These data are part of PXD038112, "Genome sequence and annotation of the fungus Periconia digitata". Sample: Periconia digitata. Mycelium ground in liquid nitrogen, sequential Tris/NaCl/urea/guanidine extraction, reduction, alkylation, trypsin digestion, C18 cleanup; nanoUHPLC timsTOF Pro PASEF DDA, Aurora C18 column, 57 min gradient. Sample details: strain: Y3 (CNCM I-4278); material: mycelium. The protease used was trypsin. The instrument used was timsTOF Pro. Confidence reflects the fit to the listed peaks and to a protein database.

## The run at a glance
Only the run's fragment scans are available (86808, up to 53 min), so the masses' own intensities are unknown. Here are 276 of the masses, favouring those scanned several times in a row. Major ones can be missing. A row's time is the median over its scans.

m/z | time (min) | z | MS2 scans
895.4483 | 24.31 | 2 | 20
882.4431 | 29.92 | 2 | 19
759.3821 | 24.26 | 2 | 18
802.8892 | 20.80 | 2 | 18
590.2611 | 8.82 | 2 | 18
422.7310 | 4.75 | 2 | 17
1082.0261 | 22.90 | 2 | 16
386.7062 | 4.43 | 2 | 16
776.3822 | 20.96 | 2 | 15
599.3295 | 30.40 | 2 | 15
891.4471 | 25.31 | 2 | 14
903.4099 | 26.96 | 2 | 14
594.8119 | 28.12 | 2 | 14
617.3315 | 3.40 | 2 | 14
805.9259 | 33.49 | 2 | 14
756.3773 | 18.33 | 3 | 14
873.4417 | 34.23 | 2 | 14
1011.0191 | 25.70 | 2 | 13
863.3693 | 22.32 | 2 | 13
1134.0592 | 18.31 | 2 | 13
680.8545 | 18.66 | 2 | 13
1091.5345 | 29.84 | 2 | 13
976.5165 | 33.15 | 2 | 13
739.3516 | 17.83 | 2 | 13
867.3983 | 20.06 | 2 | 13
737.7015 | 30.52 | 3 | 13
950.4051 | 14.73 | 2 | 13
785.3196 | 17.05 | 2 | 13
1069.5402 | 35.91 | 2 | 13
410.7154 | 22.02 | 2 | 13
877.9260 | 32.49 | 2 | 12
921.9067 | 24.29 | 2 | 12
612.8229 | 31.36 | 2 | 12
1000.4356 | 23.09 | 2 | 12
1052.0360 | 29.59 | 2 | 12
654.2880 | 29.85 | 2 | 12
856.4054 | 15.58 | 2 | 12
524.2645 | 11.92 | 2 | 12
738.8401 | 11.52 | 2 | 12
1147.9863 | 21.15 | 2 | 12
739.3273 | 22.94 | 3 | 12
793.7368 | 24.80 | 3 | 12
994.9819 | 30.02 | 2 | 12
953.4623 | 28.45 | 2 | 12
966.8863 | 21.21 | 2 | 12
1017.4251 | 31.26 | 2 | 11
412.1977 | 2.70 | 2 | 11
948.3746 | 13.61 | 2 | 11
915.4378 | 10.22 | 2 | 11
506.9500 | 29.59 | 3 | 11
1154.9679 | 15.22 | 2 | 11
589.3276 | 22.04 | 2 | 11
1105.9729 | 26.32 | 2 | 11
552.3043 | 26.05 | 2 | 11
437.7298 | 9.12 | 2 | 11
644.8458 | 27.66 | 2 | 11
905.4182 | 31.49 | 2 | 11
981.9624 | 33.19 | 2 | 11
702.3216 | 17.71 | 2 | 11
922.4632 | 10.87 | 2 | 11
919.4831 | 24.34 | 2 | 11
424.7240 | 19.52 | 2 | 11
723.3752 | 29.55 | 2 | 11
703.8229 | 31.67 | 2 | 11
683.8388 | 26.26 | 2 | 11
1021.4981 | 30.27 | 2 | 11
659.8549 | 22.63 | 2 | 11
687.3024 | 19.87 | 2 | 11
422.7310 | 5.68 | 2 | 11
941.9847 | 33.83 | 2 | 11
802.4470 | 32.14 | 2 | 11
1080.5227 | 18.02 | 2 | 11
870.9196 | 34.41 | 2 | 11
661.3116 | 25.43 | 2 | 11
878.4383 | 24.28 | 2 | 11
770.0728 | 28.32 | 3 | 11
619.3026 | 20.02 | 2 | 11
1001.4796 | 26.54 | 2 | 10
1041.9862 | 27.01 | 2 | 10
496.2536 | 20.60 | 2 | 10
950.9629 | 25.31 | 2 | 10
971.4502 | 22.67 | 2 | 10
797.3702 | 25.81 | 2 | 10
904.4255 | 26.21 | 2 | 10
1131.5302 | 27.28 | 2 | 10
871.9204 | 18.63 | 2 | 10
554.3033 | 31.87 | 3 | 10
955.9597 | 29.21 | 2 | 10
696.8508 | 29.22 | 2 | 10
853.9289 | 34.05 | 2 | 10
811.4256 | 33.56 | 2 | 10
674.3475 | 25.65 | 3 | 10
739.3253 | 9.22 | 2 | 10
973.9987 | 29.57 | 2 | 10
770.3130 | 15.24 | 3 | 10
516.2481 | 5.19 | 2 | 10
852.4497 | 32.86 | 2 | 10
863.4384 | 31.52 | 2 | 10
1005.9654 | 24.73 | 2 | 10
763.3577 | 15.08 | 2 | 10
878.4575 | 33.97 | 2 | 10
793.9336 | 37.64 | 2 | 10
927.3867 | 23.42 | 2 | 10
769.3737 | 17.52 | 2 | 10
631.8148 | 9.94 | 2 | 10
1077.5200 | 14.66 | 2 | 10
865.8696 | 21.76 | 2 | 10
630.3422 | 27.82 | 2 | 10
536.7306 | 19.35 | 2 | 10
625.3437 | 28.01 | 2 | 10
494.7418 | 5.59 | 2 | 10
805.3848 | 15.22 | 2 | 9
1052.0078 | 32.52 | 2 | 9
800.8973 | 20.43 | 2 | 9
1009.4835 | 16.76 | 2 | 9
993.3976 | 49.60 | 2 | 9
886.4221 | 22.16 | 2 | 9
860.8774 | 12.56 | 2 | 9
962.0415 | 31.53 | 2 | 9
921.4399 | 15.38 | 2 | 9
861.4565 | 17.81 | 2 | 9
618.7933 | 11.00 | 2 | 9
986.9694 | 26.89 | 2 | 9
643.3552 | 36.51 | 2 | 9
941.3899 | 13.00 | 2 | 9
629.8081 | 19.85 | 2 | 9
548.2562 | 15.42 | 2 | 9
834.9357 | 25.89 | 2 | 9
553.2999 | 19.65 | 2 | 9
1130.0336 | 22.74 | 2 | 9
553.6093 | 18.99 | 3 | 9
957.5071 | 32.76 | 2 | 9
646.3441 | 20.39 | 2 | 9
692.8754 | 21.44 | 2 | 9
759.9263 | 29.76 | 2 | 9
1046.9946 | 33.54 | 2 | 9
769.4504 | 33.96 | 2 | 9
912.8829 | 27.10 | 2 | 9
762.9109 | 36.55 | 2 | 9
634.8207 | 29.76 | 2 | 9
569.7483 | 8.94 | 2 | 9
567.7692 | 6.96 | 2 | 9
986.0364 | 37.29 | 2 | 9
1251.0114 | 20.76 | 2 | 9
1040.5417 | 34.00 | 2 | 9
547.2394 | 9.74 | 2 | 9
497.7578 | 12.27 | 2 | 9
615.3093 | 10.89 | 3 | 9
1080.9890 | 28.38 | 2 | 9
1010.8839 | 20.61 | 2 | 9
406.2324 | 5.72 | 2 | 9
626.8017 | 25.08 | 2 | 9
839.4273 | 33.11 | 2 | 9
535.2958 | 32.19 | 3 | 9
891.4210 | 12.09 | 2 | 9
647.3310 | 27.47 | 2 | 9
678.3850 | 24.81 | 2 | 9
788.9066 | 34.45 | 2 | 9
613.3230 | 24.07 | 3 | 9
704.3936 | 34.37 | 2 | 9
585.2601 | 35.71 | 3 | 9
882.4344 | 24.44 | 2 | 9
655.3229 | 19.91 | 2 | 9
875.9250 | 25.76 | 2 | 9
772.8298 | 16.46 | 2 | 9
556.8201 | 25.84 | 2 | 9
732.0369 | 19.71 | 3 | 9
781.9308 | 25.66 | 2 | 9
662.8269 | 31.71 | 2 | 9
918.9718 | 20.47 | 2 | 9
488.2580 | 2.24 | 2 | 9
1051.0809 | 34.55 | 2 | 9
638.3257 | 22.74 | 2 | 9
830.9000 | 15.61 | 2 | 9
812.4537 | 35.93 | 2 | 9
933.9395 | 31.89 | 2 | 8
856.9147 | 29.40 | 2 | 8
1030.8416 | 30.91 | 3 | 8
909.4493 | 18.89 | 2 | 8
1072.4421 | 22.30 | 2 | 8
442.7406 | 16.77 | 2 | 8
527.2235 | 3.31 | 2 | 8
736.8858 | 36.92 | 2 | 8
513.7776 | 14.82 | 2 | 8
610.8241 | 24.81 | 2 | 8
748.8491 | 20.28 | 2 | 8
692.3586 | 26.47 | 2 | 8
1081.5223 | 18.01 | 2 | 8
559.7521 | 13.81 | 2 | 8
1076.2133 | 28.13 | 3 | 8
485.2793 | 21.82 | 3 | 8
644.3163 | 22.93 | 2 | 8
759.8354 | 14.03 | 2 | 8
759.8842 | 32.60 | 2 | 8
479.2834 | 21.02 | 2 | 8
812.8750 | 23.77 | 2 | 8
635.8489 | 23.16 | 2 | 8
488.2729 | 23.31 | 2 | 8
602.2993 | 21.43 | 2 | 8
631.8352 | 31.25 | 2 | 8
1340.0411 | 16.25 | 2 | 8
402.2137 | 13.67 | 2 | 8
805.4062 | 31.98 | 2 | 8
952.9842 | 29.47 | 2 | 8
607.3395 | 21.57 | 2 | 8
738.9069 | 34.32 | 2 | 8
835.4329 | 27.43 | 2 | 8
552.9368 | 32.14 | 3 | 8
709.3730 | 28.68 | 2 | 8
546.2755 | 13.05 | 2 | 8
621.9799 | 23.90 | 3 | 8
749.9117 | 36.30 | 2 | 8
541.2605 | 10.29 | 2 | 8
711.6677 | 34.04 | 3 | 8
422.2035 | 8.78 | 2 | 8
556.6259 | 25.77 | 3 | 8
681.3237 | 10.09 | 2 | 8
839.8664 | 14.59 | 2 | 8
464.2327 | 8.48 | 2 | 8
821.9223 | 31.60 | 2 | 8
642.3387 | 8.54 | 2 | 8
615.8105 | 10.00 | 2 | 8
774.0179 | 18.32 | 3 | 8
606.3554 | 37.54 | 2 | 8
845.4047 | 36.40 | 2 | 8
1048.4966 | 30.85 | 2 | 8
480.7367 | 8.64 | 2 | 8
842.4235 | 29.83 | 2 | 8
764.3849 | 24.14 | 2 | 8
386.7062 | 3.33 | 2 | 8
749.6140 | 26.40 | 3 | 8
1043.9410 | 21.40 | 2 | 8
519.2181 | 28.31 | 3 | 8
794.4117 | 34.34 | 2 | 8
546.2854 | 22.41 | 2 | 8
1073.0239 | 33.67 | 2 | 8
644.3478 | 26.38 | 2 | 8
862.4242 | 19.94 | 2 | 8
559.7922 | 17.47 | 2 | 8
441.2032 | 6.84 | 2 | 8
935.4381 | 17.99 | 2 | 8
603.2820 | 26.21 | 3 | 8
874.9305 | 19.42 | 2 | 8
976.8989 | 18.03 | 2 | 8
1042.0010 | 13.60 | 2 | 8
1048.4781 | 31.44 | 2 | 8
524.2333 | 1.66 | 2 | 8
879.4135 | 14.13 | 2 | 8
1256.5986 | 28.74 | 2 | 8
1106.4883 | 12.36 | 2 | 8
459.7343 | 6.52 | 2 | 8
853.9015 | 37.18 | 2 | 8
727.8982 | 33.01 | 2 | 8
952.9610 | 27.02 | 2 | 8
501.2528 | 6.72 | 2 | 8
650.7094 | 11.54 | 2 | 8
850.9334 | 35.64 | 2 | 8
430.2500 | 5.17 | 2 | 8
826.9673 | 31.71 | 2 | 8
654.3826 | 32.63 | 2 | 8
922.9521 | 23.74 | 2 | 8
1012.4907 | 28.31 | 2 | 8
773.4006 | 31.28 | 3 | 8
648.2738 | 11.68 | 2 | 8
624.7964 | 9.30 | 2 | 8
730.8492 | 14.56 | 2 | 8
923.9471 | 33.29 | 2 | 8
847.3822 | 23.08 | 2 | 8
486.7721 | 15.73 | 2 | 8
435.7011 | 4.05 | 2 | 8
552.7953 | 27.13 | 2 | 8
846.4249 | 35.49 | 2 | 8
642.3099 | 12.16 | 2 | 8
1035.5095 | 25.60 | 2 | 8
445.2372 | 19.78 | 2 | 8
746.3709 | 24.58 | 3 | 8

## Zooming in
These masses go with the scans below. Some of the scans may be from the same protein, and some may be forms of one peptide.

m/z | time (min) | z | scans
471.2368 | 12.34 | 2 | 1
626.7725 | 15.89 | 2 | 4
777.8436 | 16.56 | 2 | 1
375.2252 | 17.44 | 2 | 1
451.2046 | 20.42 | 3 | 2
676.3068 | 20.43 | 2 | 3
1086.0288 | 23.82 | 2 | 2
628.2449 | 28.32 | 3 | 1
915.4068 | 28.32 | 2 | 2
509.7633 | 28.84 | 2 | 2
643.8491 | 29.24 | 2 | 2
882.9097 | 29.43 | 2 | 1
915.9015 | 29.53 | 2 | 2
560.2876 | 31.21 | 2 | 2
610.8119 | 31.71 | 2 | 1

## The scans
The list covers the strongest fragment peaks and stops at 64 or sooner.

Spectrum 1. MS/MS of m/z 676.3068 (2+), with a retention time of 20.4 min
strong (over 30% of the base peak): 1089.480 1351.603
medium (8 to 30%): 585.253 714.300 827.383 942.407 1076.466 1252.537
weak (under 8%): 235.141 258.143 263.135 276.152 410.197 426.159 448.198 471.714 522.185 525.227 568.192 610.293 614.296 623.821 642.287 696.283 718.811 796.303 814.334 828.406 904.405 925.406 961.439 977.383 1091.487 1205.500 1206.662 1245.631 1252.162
Identified fragments: a2 at 235.141 | y2-H2O at 258.143 | b2 at 263.135 | y2 at 276.152 | b3 at 410.197 | internal YFD at 426.159 | y4 at 448.198 | y8++ at 471.714 | b4 at 525.227 | y5 at 585.253 | y6-H2O at 696.283 | y6 at 714.300 | y7 at 827.383 | b7 at 904.405 | y8-NH3 at 925.406 | y8 at 942.407 | b8 at 961.439 | b9 at 1076.466 | y9 at 1089.480 | b10 at 1205.500 | y10 at 1252.537 | parent at 1351.603
Rank 1: VYFDIEHGDEK
Posterior probability: 0.99

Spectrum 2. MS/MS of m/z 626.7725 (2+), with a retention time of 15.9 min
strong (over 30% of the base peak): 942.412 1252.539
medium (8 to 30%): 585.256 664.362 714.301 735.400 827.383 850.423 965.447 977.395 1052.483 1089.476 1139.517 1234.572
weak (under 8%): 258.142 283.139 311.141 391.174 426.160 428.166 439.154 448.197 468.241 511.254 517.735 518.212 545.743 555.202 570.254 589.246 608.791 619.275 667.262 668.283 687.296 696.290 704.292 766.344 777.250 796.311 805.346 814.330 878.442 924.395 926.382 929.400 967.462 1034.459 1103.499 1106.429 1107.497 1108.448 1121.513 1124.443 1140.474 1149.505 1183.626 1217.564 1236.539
Relative to scan 1, the neutral mass is about 99.07 Da lighter. The peaks in common include scan 1's y4, y5, y6, y7, y8 and y9. Shifted by that mass: scan 1's b4 to 426.160 (b3 here), b7 to 805.346 (b6 here), b9 to 977.395 (b8 here), b10 to 1106.429 (b9 here).
Identified fragments: y2-H2O at 258.142 | a2 at 283.139 | b2 at 311.141 | y3 at 391.174 | b3 at 426.160 | internal EHGD at 439.154 | y4 at 448.197 | y5 at 585.256 | b5 at 668.283 | y6-H2O at 696.290 | y6 at 714.301 | b6 at 805.346 | y7 at 827.383 | y8-H2O at 924.395 | y8 at 942.412 | b8 at 977.395 | y9 at 1089.476 | b9 at 1106.429 | parent at 1252.539
Rank 1: YFDIEHGDEK
Posterior probability: 0.99

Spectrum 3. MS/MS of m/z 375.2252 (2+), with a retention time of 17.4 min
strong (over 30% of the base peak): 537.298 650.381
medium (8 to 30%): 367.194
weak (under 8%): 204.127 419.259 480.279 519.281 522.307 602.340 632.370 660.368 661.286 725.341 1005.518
Identified fragments: y3 at 367.194 | y4 at 480.279 | y5 at 537.298 | y6 at 650.381
Rank 1: VIGLYGK
Posterior probability: 0.99

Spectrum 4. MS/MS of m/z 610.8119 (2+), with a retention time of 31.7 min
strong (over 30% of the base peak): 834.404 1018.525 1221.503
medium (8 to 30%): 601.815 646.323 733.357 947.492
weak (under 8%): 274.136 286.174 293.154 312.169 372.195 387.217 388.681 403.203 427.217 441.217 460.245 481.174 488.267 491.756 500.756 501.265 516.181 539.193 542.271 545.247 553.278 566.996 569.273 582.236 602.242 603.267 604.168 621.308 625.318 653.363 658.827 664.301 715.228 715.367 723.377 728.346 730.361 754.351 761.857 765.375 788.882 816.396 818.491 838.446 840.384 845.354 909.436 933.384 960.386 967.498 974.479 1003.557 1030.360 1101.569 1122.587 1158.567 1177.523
Identified fragments: b3 at 274.136 | internal TAI at 286.174 | b4 at 387.217 | y4 at 460.245 | b5 at 488.267 | y9-H2O++ at 500.756 | parent-H2O++ at 601.815 | y5 at 646.323 | y6 at 733.357 | y7-H2O at 816.396 | y7 at 834.404 | y8 at 947.492 | y9 at 1018.525 | y10-H2O at 1101.569
Rank 1: TTAITSWLDGR
Posterior probability: 0.99

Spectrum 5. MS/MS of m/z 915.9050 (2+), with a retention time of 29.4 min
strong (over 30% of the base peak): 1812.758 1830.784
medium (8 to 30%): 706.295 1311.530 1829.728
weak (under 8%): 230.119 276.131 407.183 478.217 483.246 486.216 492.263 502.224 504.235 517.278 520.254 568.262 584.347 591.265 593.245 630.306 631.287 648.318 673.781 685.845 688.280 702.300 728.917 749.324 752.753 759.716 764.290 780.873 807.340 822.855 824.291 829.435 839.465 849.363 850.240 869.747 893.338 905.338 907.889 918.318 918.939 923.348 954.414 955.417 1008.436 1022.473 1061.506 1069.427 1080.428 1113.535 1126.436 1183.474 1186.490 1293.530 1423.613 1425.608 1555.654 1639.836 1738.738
Identified fragments: b2 at 276.131 | a4 at 492.263 | b4 at 520.254 | y7 at 591.265 | b5-H2O at 630.306 | b5-NH3 at 631.287 | b5 at 648.318 | y8-H2O at 688.280 | y8 at 706.295 | y9 at 807.340 | y10 at 954.414 | y10 isotope at 955.417 | y11 at 1069.427 | y13 at 1183.474 | y14-H2O at 1293.530 | y14 at 1311.530 | y16 at 1555.654 | parent at 1830.784
Rank 1: QFMIQGGDFTN(deam)GDGTGGK
Posterior probability: 0.90

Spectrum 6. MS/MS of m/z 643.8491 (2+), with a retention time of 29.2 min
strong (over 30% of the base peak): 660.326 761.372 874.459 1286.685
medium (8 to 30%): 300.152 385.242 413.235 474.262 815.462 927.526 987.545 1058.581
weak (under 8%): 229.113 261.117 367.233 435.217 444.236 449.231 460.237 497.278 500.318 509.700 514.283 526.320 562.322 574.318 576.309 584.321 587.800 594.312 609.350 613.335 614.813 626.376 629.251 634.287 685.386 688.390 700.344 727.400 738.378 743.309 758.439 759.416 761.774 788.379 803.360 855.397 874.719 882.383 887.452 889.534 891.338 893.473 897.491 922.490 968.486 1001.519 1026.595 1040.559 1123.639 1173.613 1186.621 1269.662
Identified fragments: b2 at 229.113 | b3 at 300.152 | a4 at 385.242 | b4 at 413.235 | y4 at 474.262 | b5 at 526.320 | b6-H2O at 609.350 | y6 at 660.326 | y7 at 761.372 | y8 at 874.459 | y9 at 987.545 | y10-H2O at 1040.559 | y10 at 1058.581 | y11 at 1173.613 | parent at 1286.685
Rank 1: LDALITGEGELR
Posterior probability: 0.99

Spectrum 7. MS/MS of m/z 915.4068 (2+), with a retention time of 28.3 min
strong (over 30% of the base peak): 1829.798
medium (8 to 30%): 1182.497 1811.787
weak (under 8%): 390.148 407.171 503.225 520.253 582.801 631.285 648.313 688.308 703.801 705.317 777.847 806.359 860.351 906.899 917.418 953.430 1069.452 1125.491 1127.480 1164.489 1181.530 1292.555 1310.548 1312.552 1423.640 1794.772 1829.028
Relative to scan 5, the neutral mass is about 1.00 Da lighter. The peaks in common include scan 5's b4 and b5. Moved by the same mass: scan 5's y9 to 806.359, y10 to 953.430, y13 to 1182.497, y14 to 1310.548.
Identified fragments: b3-NH3 at 390.148 | b3 at 407.171 | b4-NH3 at 503.225 | b4 at 520.253 | b5-NH3 at 631.285 | b5 at 648.313 | b6-NH3 at 688.308 | y15-NH3++ at 703.801 | y8 at 705.317 | y16++ at 777.847 | y9 at 806.359 | b8-NH3 at 860.351 | parent-NH3++ at 906.899 | y10 at 953.430 | b10 at 1125.491 | y13-H2O at 1164.489 | y13 at 1182.497 | y14-H2O at 1292.555 | y14 at 1310.548 | y15 at 1423.640 | parent at 1829.798
Rank 1: QFMIQGGDFTNGDGTGGK
Posterior probability: 0.90

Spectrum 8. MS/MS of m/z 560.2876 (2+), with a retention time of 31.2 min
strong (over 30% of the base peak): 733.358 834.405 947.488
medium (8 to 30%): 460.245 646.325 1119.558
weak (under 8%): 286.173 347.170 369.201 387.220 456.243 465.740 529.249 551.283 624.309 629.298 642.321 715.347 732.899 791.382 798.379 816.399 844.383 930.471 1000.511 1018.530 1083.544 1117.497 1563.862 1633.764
Against scan 4, the neutral mass is about 101.05 Da lighter. Recurring here: that scan's y4, y5, y6, y7, y8 and y9. Shifted by that mass: that scan's b4 to 286.173 (b3 here), b5 to 387.220 (b4 here).
Identified fragments: b3 at 286.173 | y3 at 347.170 | b4 at 387.220 | b5-H2O at 456.243 | y4 at 460.245 | y8-NH3++ at 465.740 | parent-H2O++ at 551.283 | y5-NH3 at 629.298 | b6-H2O at 642.321 | y5 at 646.325 | y6-H2O at 715.347 | y6 at 733.358 | y7-H2O at 816.399 | y7 at 834.405 | y8-NH3 at 930.471 | y8 at 947.488 | y9-H2O at 1000.511 | y9 at 1018.530
Rank 1: TAITSWLDGR
Posterior probability: 0.99

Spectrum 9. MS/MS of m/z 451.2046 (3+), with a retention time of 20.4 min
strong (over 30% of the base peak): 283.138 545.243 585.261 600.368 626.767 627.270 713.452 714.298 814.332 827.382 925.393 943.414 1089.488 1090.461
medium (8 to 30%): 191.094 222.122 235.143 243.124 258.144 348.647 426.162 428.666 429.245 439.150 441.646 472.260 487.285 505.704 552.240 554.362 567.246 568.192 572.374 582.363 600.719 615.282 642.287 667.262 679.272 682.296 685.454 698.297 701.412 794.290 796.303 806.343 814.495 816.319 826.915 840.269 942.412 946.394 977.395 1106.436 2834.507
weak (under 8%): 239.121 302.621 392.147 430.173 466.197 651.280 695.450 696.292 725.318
The same neutral mass as scan 1, in a different charge state and at about the same time. Recurring here: that scan's y5, y6, y7, y8 and y9.
Identified fragments: a2 at 235.143 | y2-H2O at 258.144 | y6-H2O++ at 348.647 | internal YFD at 426.162 | y9++ at 545.243 | y5-H2O at 567.246 | y5 at 585.261 | y10++ at 626.767 | y6-H2O at 696.292 | y6 at 714.298 | y7 at 827.382 | y8-NH3 at 925.393 | y8 at 942.412 | b8-H2O at 943.414 | y9 at 1089.488
Rank 1: VYFDIEHGDEK
Posterior probability: 0.99

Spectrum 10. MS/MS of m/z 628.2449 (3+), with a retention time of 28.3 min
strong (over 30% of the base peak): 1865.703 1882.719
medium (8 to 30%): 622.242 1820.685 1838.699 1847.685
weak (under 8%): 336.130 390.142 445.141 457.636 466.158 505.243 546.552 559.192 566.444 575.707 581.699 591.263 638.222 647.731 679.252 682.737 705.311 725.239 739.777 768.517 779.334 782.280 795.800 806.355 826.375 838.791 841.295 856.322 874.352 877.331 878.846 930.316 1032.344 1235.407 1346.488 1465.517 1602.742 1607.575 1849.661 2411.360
Identified fragments: b3-NH3 at 390.142 | y7 at 591.263 | parent-H2O+++ at 622.242 | y8 at 705.311 | y16-NH3++ at 795.800 | y9 at 806.355 | y13 at 1235.407 | y16 at 1607.575
Rank 1: QFMIQGGDFTNGDGTGGK with an iron(III) ion in place of three protons (+52.911 Da); the site is not settled
Posterior probability: 0.40

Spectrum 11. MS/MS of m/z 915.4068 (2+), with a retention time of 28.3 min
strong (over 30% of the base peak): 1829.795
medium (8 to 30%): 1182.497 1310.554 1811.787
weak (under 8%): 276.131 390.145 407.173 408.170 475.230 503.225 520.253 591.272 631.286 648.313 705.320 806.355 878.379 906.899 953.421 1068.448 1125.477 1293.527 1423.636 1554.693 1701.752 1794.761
Same precursor as scan 7 and at about the same time. Shared peaks include that scan's b4, b5, y8, y9, y10, y13, y14 and y15.
Identified fragments: b2 at 276.131 | b3-NH3 at 390.145 | b3 at 407.173 | b4-NH3 at 503.225 | b4 at 520.253 | y7 at 591.272 | b5-NH3 at 631.286 | b5 at 648.313 | y8 at 705.320 | y9 at 806.355 | parent-NH3++ at 906.899 | y10 at 953.421 | y11 at 1068.448 | y12 at 1125.477 | y13 at 1182.497 | y14-NH3 at 1293.527 | y14 at 1310.554 | y15 at 1423.636 | y16 at 1554.693 | y17 at 1701.752 | parent at 1829.795
Rank 1: QFMIQGGDFTNGDGTGGK
Posterior probability: 0.99

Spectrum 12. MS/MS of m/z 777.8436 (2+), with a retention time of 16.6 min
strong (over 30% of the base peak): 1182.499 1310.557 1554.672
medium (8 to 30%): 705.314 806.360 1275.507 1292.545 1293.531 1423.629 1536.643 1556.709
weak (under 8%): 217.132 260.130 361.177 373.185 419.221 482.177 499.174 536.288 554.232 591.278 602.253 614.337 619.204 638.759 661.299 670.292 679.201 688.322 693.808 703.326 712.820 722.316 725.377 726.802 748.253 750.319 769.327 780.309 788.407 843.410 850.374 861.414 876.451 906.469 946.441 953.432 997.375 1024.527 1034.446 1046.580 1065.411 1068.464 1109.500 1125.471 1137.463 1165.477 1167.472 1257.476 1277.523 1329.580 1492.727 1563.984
Compared with scan 7, the neutral mass is about 275.13 Da lighter. Shared peaks include that scan's y8, y9, y10, y13, y14 and y15. Shifted by that mass: scan 7's b5 to 373.185 (b3 here), b10 to 850.374 (b8 here).
Identified fragments: b3 at 373.185 | y5 at 419.221 | y12-H2O++ at 554.232 | y7 at 591.278 | b6 at 602.253 | y15-H2O++ at 703.326 | y8 at 705.314 | parent-NH3++ at 769.327 | y9 at 806.360 | b8 at 850.374 | y10 at 953.432 | y11 at 1068.464 | y12 at 1125.471 | y13-NH3 at 1165.477 | y13 at 1182.499 | b13-NH3 at 1277.523 | y14-H2O at 1292.545 | y14-NH3 at 1293.531 | y14 at 1310.557 | y15 at 1423.629 | parent at 1554.672
Rank 1: MIQGGDFTNGDGTGGK
Posterior probability: 0.99

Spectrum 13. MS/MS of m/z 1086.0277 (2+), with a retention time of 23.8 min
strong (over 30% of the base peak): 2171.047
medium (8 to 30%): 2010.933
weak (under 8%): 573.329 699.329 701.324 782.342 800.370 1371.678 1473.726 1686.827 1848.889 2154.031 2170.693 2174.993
Identified fragments: y5 at 573.329 | b7 at 699.329 | b8 at 800.370 | y13 at 1371.678 | parent at 2171.047
Rank 1: AGDNLDITPSQQTAADQANIK
Posterior probability: 0.60

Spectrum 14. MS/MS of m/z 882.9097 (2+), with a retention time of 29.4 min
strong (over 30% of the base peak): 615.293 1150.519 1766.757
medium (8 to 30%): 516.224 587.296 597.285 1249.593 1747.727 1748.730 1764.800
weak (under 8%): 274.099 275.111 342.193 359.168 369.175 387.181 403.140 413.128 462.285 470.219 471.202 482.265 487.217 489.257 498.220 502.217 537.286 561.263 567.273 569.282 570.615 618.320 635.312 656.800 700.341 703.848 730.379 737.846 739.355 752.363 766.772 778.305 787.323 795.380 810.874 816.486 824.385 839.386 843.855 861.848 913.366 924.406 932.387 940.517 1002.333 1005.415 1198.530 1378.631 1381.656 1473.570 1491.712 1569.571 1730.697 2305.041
Identified fragments: b3 at 274.099 | b4-H2O at 369.175 | b4 at 387.181 | b5-H2O at 498.220 | b5 at 516.224 | y5 at 567.273 | a6 at 587.296 | b6-H2O at 597.285 | b6 at 615.293 | y13-NH3++ at 737.846 | y7 at 795.380 | y14++ at 810.874 | y15++ at 839.386 | y8 at 924.406 | y10 at 1150.519 | b11 at 1198.530 | y11 at 1249.593 | y12 at 1378.631 | y13 at 1491.712 | parent at 1764.800
Rank 1: SGELEVPEEDIYGEAK
Posterior probability: 0.99

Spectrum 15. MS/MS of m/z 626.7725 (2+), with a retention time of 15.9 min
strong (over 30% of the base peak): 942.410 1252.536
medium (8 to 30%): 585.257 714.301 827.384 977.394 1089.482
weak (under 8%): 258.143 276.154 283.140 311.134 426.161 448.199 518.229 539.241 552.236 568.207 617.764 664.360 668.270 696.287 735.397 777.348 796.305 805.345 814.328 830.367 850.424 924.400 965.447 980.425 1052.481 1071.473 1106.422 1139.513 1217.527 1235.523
Same precursor as scan 2 and at about the same time. Shared peaks include that scan's b8, b9, y4, y5, y6, y7, y8 and y9.
Identified fragments: y2-H2O at 258.143 | y2 at 276.154 | a2 at 283.140 | b2 at 311.134 | b3 at 426.161 | y4 at 448.199 | b4 at 539.241 | y5 at 585.257 | parent-H2O++ at 617.764 | y6-H2O at 696.287 | y6 at 714.301 | a6 at 777.348 | b6 at 805.345 | y7 at 827.384 | y8-H2O at 924.400 | y8 at 942.410 | b8 at 977.394 | y9-H2O at 1071.473 | y9 at 1089.482 | b9 at 1106.422 | parent at 1252.536
Rank 1: YFDIEHGDEK
Posterior probability: 0.99

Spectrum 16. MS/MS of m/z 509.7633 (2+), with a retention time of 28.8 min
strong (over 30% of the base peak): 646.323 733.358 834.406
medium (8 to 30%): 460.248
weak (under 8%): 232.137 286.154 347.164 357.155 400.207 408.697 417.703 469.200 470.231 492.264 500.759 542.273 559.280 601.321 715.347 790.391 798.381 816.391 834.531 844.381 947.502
Against scan 8, this peptide measures about 101.05 Da lighter. The peaks in common include that scan's y3, y4, y5, y6, y7 and y8.
Identified fragments: y2 at 232.137 | y3 at 347.164 | y7-H2O++ at 408.697 | y7++ at 417.703 | y4 at 460.248 | parent-H2O++ at 500.759 | b5 at 559.280 | y5 at 646.323 | y6-H2O at 715.347 | y6 at 733.358 | y7-H2O at 816.391 | y7 at 834.406 | y8 at 947.502
Rank 1: AITSWLDGR
Posterior probability: 0.99

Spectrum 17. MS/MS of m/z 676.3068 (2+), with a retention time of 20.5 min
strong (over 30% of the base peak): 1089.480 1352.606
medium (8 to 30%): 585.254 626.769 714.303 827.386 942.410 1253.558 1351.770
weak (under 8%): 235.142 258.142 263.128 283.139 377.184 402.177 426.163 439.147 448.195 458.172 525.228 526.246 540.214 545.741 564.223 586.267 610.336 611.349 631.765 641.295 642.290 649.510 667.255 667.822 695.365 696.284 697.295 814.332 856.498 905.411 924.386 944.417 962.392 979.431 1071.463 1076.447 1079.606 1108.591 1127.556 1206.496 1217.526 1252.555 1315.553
The same precursor as scan 1 and at about the same time. Recurring here: that scan's b9, y4, y5, y6, y7, y8, y9 and y10.
Identified fragments: a2 at 235.142 | y2-H2O at 258.142 | internal YFD at 426.163 | y4 at 448.195 | b4 at 525.228 | y5 at 585.254 | y10++ at 626.769 | y6-H2O at 696.284 | y6 at 714.303 | y7 at 827.386 | y8-H2O at 924.386 | y8 at 942.410 | y9-H2O at 1071.463 | b9 at 1076.447 | y9 at 1089.480 | y10 at 1252.555
Rank 1: VYFDIEHGDEK
Posterior probability: 0.99

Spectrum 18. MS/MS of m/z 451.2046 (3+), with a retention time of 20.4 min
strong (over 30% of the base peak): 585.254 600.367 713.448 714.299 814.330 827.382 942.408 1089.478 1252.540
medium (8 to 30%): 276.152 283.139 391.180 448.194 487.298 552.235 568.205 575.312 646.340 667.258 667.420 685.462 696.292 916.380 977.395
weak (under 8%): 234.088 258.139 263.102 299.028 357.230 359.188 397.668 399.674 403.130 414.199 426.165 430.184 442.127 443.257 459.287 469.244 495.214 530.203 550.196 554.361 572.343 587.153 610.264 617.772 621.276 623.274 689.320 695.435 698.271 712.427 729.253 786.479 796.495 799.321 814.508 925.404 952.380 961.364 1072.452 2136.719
The same precursor as scan 9 and at about the same time. Shared peaks include scan 9's y5, y6, y7, y8 and y9.
Identified fragments: y2-H2O at 258.139 | internal FD at 263.102 | y2 at 276.152 | y3 at 391.180 | y7++ at 414.199 | internal YFD at 426.165 | y4-H2O at 430.184 | y4 at 448.194 | internal DIEH at 495.214 | y5 at 585.254 | y10-H2O++ at 617.772 | y6-H2O at 696.292 | y6 at 714.299 | y7 at 827.382 | y8 at 942.408 | y9-NH3 at 1072.452 | y9 at 1089.478 | y10 at 1252.540
Rank 1: VYFDIEHGDEK
Posterior probability: 0.99

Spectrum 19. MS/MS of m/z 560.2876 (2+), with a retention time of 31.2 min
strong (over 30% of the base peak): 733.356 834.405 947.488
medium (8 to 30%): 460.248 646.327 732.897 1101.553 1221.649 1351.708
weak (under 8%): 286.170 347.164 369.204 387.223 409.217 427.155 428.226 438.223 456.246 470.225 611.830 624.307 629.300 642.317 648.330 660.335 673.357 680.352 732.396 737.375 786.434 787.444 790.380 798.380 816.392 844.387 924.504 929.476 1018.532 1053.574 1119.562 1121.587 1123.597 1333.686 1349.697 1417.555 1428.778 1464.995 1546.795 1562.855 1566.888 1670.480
The same precursor as scan 8 and at about the same time. The peaks in common include that scan's b4, y3, y4, y5, y6, y7, y8 and y9.
Identified fragments: b3 at 286.170 | y3 at 347.164 | b4-H2O at 369.204 | b4 at 387.223 | b5-H2O at 456.246 | y4 at 460.248 | y5-NH3 at 629.300 | b6-H2O at 642.317 | y5 at 646.327 | b6 at 660.335 | y6 at 733.356 | y7-H2O at 816.392 | y7 at 834.405 | y8-H2O at 929.476 | y8 at 947.488 | y9 at 1018.532
Rank 1: TAITSWLDGR
Posterior probability: 0.99

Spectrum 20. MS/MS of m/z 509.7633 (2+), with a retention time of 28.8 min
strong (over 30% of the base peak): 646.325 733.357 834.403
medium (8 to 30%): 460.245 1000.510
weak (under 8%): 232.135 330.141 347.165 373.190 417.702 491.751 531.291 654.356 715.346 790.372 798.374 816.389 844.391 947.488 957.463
The same precursor as scan 16 and at about the same time. The peaks in common include scan 16's y2, y3, y4, y5, y6, y7, y7++ and y8.
Identified fragments: y2 at 232.135 | y3-NH3 at 330.141 | y3 at 347.165 | y7++ at 417.702 | y4 at 460.245 | y5 at 646.325 | b6-H2O at 654.356 | y6-H2O at 715.346 | y6 at 733.357 | y7-H2O at 816.389 | y7 at 834.403 | y8 at 947.488
Rank 1: AITSWLDGR
Posterior probability: 0.99

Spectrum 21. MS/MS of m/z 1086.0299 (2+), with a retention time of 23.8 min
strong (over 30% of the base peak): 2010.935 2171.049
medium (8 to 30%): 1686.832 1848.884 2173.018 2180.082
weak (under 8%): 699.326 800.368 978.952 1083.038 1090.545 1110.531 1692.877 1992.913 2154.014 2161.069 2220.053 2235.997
Identified fragments: b7 at 699.326 | b8 at 800.368 | parent at 2171.049
Rank 1: AGDNLDITPSQQTAADQANIK
Posterior probability: 0.60

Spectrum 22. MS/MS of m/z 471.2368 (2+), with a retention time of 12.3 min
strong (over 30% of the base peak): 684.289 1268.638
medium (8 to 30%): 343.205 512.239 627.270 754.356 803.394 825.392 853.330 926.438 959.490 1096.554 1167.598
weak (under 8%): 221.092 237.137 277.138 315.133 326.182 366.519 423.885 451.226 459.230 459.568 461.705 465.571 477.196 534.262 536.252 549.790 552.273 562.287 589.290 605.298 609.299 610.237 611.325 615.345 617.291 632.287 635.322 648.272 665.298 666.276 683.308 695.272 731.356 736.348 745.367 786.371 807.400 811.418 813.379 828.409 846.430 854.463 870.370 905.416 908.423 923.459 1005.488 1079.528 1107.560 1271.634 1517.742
Identified fragments: none
Rank 1: no peptide assigned

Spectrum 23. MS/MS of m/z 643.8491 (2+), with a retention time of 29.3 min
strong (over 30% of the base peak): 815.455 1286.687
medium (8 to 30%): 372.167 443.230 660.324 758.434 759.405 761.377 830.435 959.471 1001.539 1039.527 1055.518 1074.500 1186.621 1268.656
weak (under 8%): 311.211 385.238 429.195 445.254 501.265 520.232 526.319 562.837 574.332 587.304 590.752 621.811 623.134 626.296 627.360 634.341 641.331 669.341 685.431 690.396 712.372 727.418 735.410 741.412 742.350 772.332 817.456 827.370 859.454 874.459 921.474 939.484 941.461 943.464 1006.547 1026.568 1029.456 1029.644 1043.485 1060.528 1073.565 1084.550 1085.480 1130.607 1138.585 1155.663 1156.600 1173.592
Same precursor as scan 6 and at about the same time. Recurring here: scan 6's b5, y6, y7, y8 and y11.
Identified fragments: b5 at 526.319 | y11++ at 587.304 | b6 at 627.360 | y6 at 660.324 | y7 at 761.377 | y8 at 874.459 | y11-NH3 at 1156.600 | y11 at 1173.592 | parent at 1286.687
Rank 1: LDALITGEGELR
Posterior probability: 0.90

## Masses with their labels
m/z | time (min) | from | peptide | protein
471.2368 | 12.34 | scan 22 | unassigned | -
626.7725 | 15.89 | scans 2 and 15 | YFDIEHGDEK | Peptidyl-prolyl cis-trans isomerase (A0A9W4XZ95)
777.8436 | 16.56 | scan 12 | MIQGGDFTNGDGTGGK | Peptidyl-prolyl cis-trans isomerase (A0A9W4XZ95)
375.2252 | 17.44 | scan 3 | VIGLYGK | Peptidyl-prolyl cis-trans isomerase (A0A9W4XZ95)
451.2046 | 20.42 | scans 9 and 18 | VYFDIEHGDEK | Peptidyl-prolyl cis-trans isomerase (A0A9W4XZ95)
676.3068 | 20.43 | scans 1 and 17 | VYFDIEHGDEK | Peptidyl-prolyl cis-trans isomerase (A0A9W4XZ95)
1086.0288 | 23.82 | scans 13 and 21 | AGDNLDITPSQQTAADQANIK (uncertain) | Peptidyl-prolyl cis-trans isomerase (A0A9W4XZ95), if the peptide is right
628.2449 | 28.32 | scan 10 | QFMIQGGDFTNGDGTGGK with an iron(III) ion in place of three protons (+52.911 Da) (unlocalised) (only a guess) | Peptidyl-prolyl cis-trans isomerase (A0A9W4XZ95), if the peptide is right
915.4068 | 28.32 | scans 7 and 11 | QFMIQGGDFTNGDGTGGK | Peptidyl-prolyl cis-trans isomerase (A0A9W4XZ95)
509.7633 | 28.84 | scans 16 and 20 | AITSWLDGR | Peptidyl-prolyl cis-trans isomerase (A0A9W4XZ95)
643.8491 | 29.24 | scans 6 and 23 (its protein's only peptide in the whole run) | LDALITGEGELR | 5-formyltetrahydrofolate cyclo-ligase (A0A9W4XX73) (rests on one peptide)
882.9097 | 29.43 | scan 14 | SGELEVPEEDIYGEAK | Peptidyl-prolyl cis-trans isomerase (A0A9W4XZ95)
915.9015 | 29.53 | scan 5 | QFMIQGGDFTN(deam)GDGTGGK | Peptidyl-prolyl cis-trans isomerase (A0A9W4XZ95)
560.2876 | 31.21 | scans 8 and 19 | TAITSWLDGR | Peptidyl-prolyl cis-trans isomerase (A0A9W4XZ95)
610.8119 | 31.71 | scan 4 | TTAITSWLDGR | Peptidyl-prolyl cis-trans isomerase (A0A9W4XZ95)

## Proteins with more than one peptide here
- Scans 1, 2, 3, 4, 5, 7, 8, 9, 11, 12, 14, 15, 16, 17, 18, 19 and 20: 9 peptides of Peptidyl-prolyl cis-trans isomerase (PDIGIT_LOCUS14967, A0A9W4XZ95). These scans cover residues 38-48, 53-59, 91-108, 147-157 and 194-209 of its 295 residues. Scans 10, 13 and 21 may belong here too.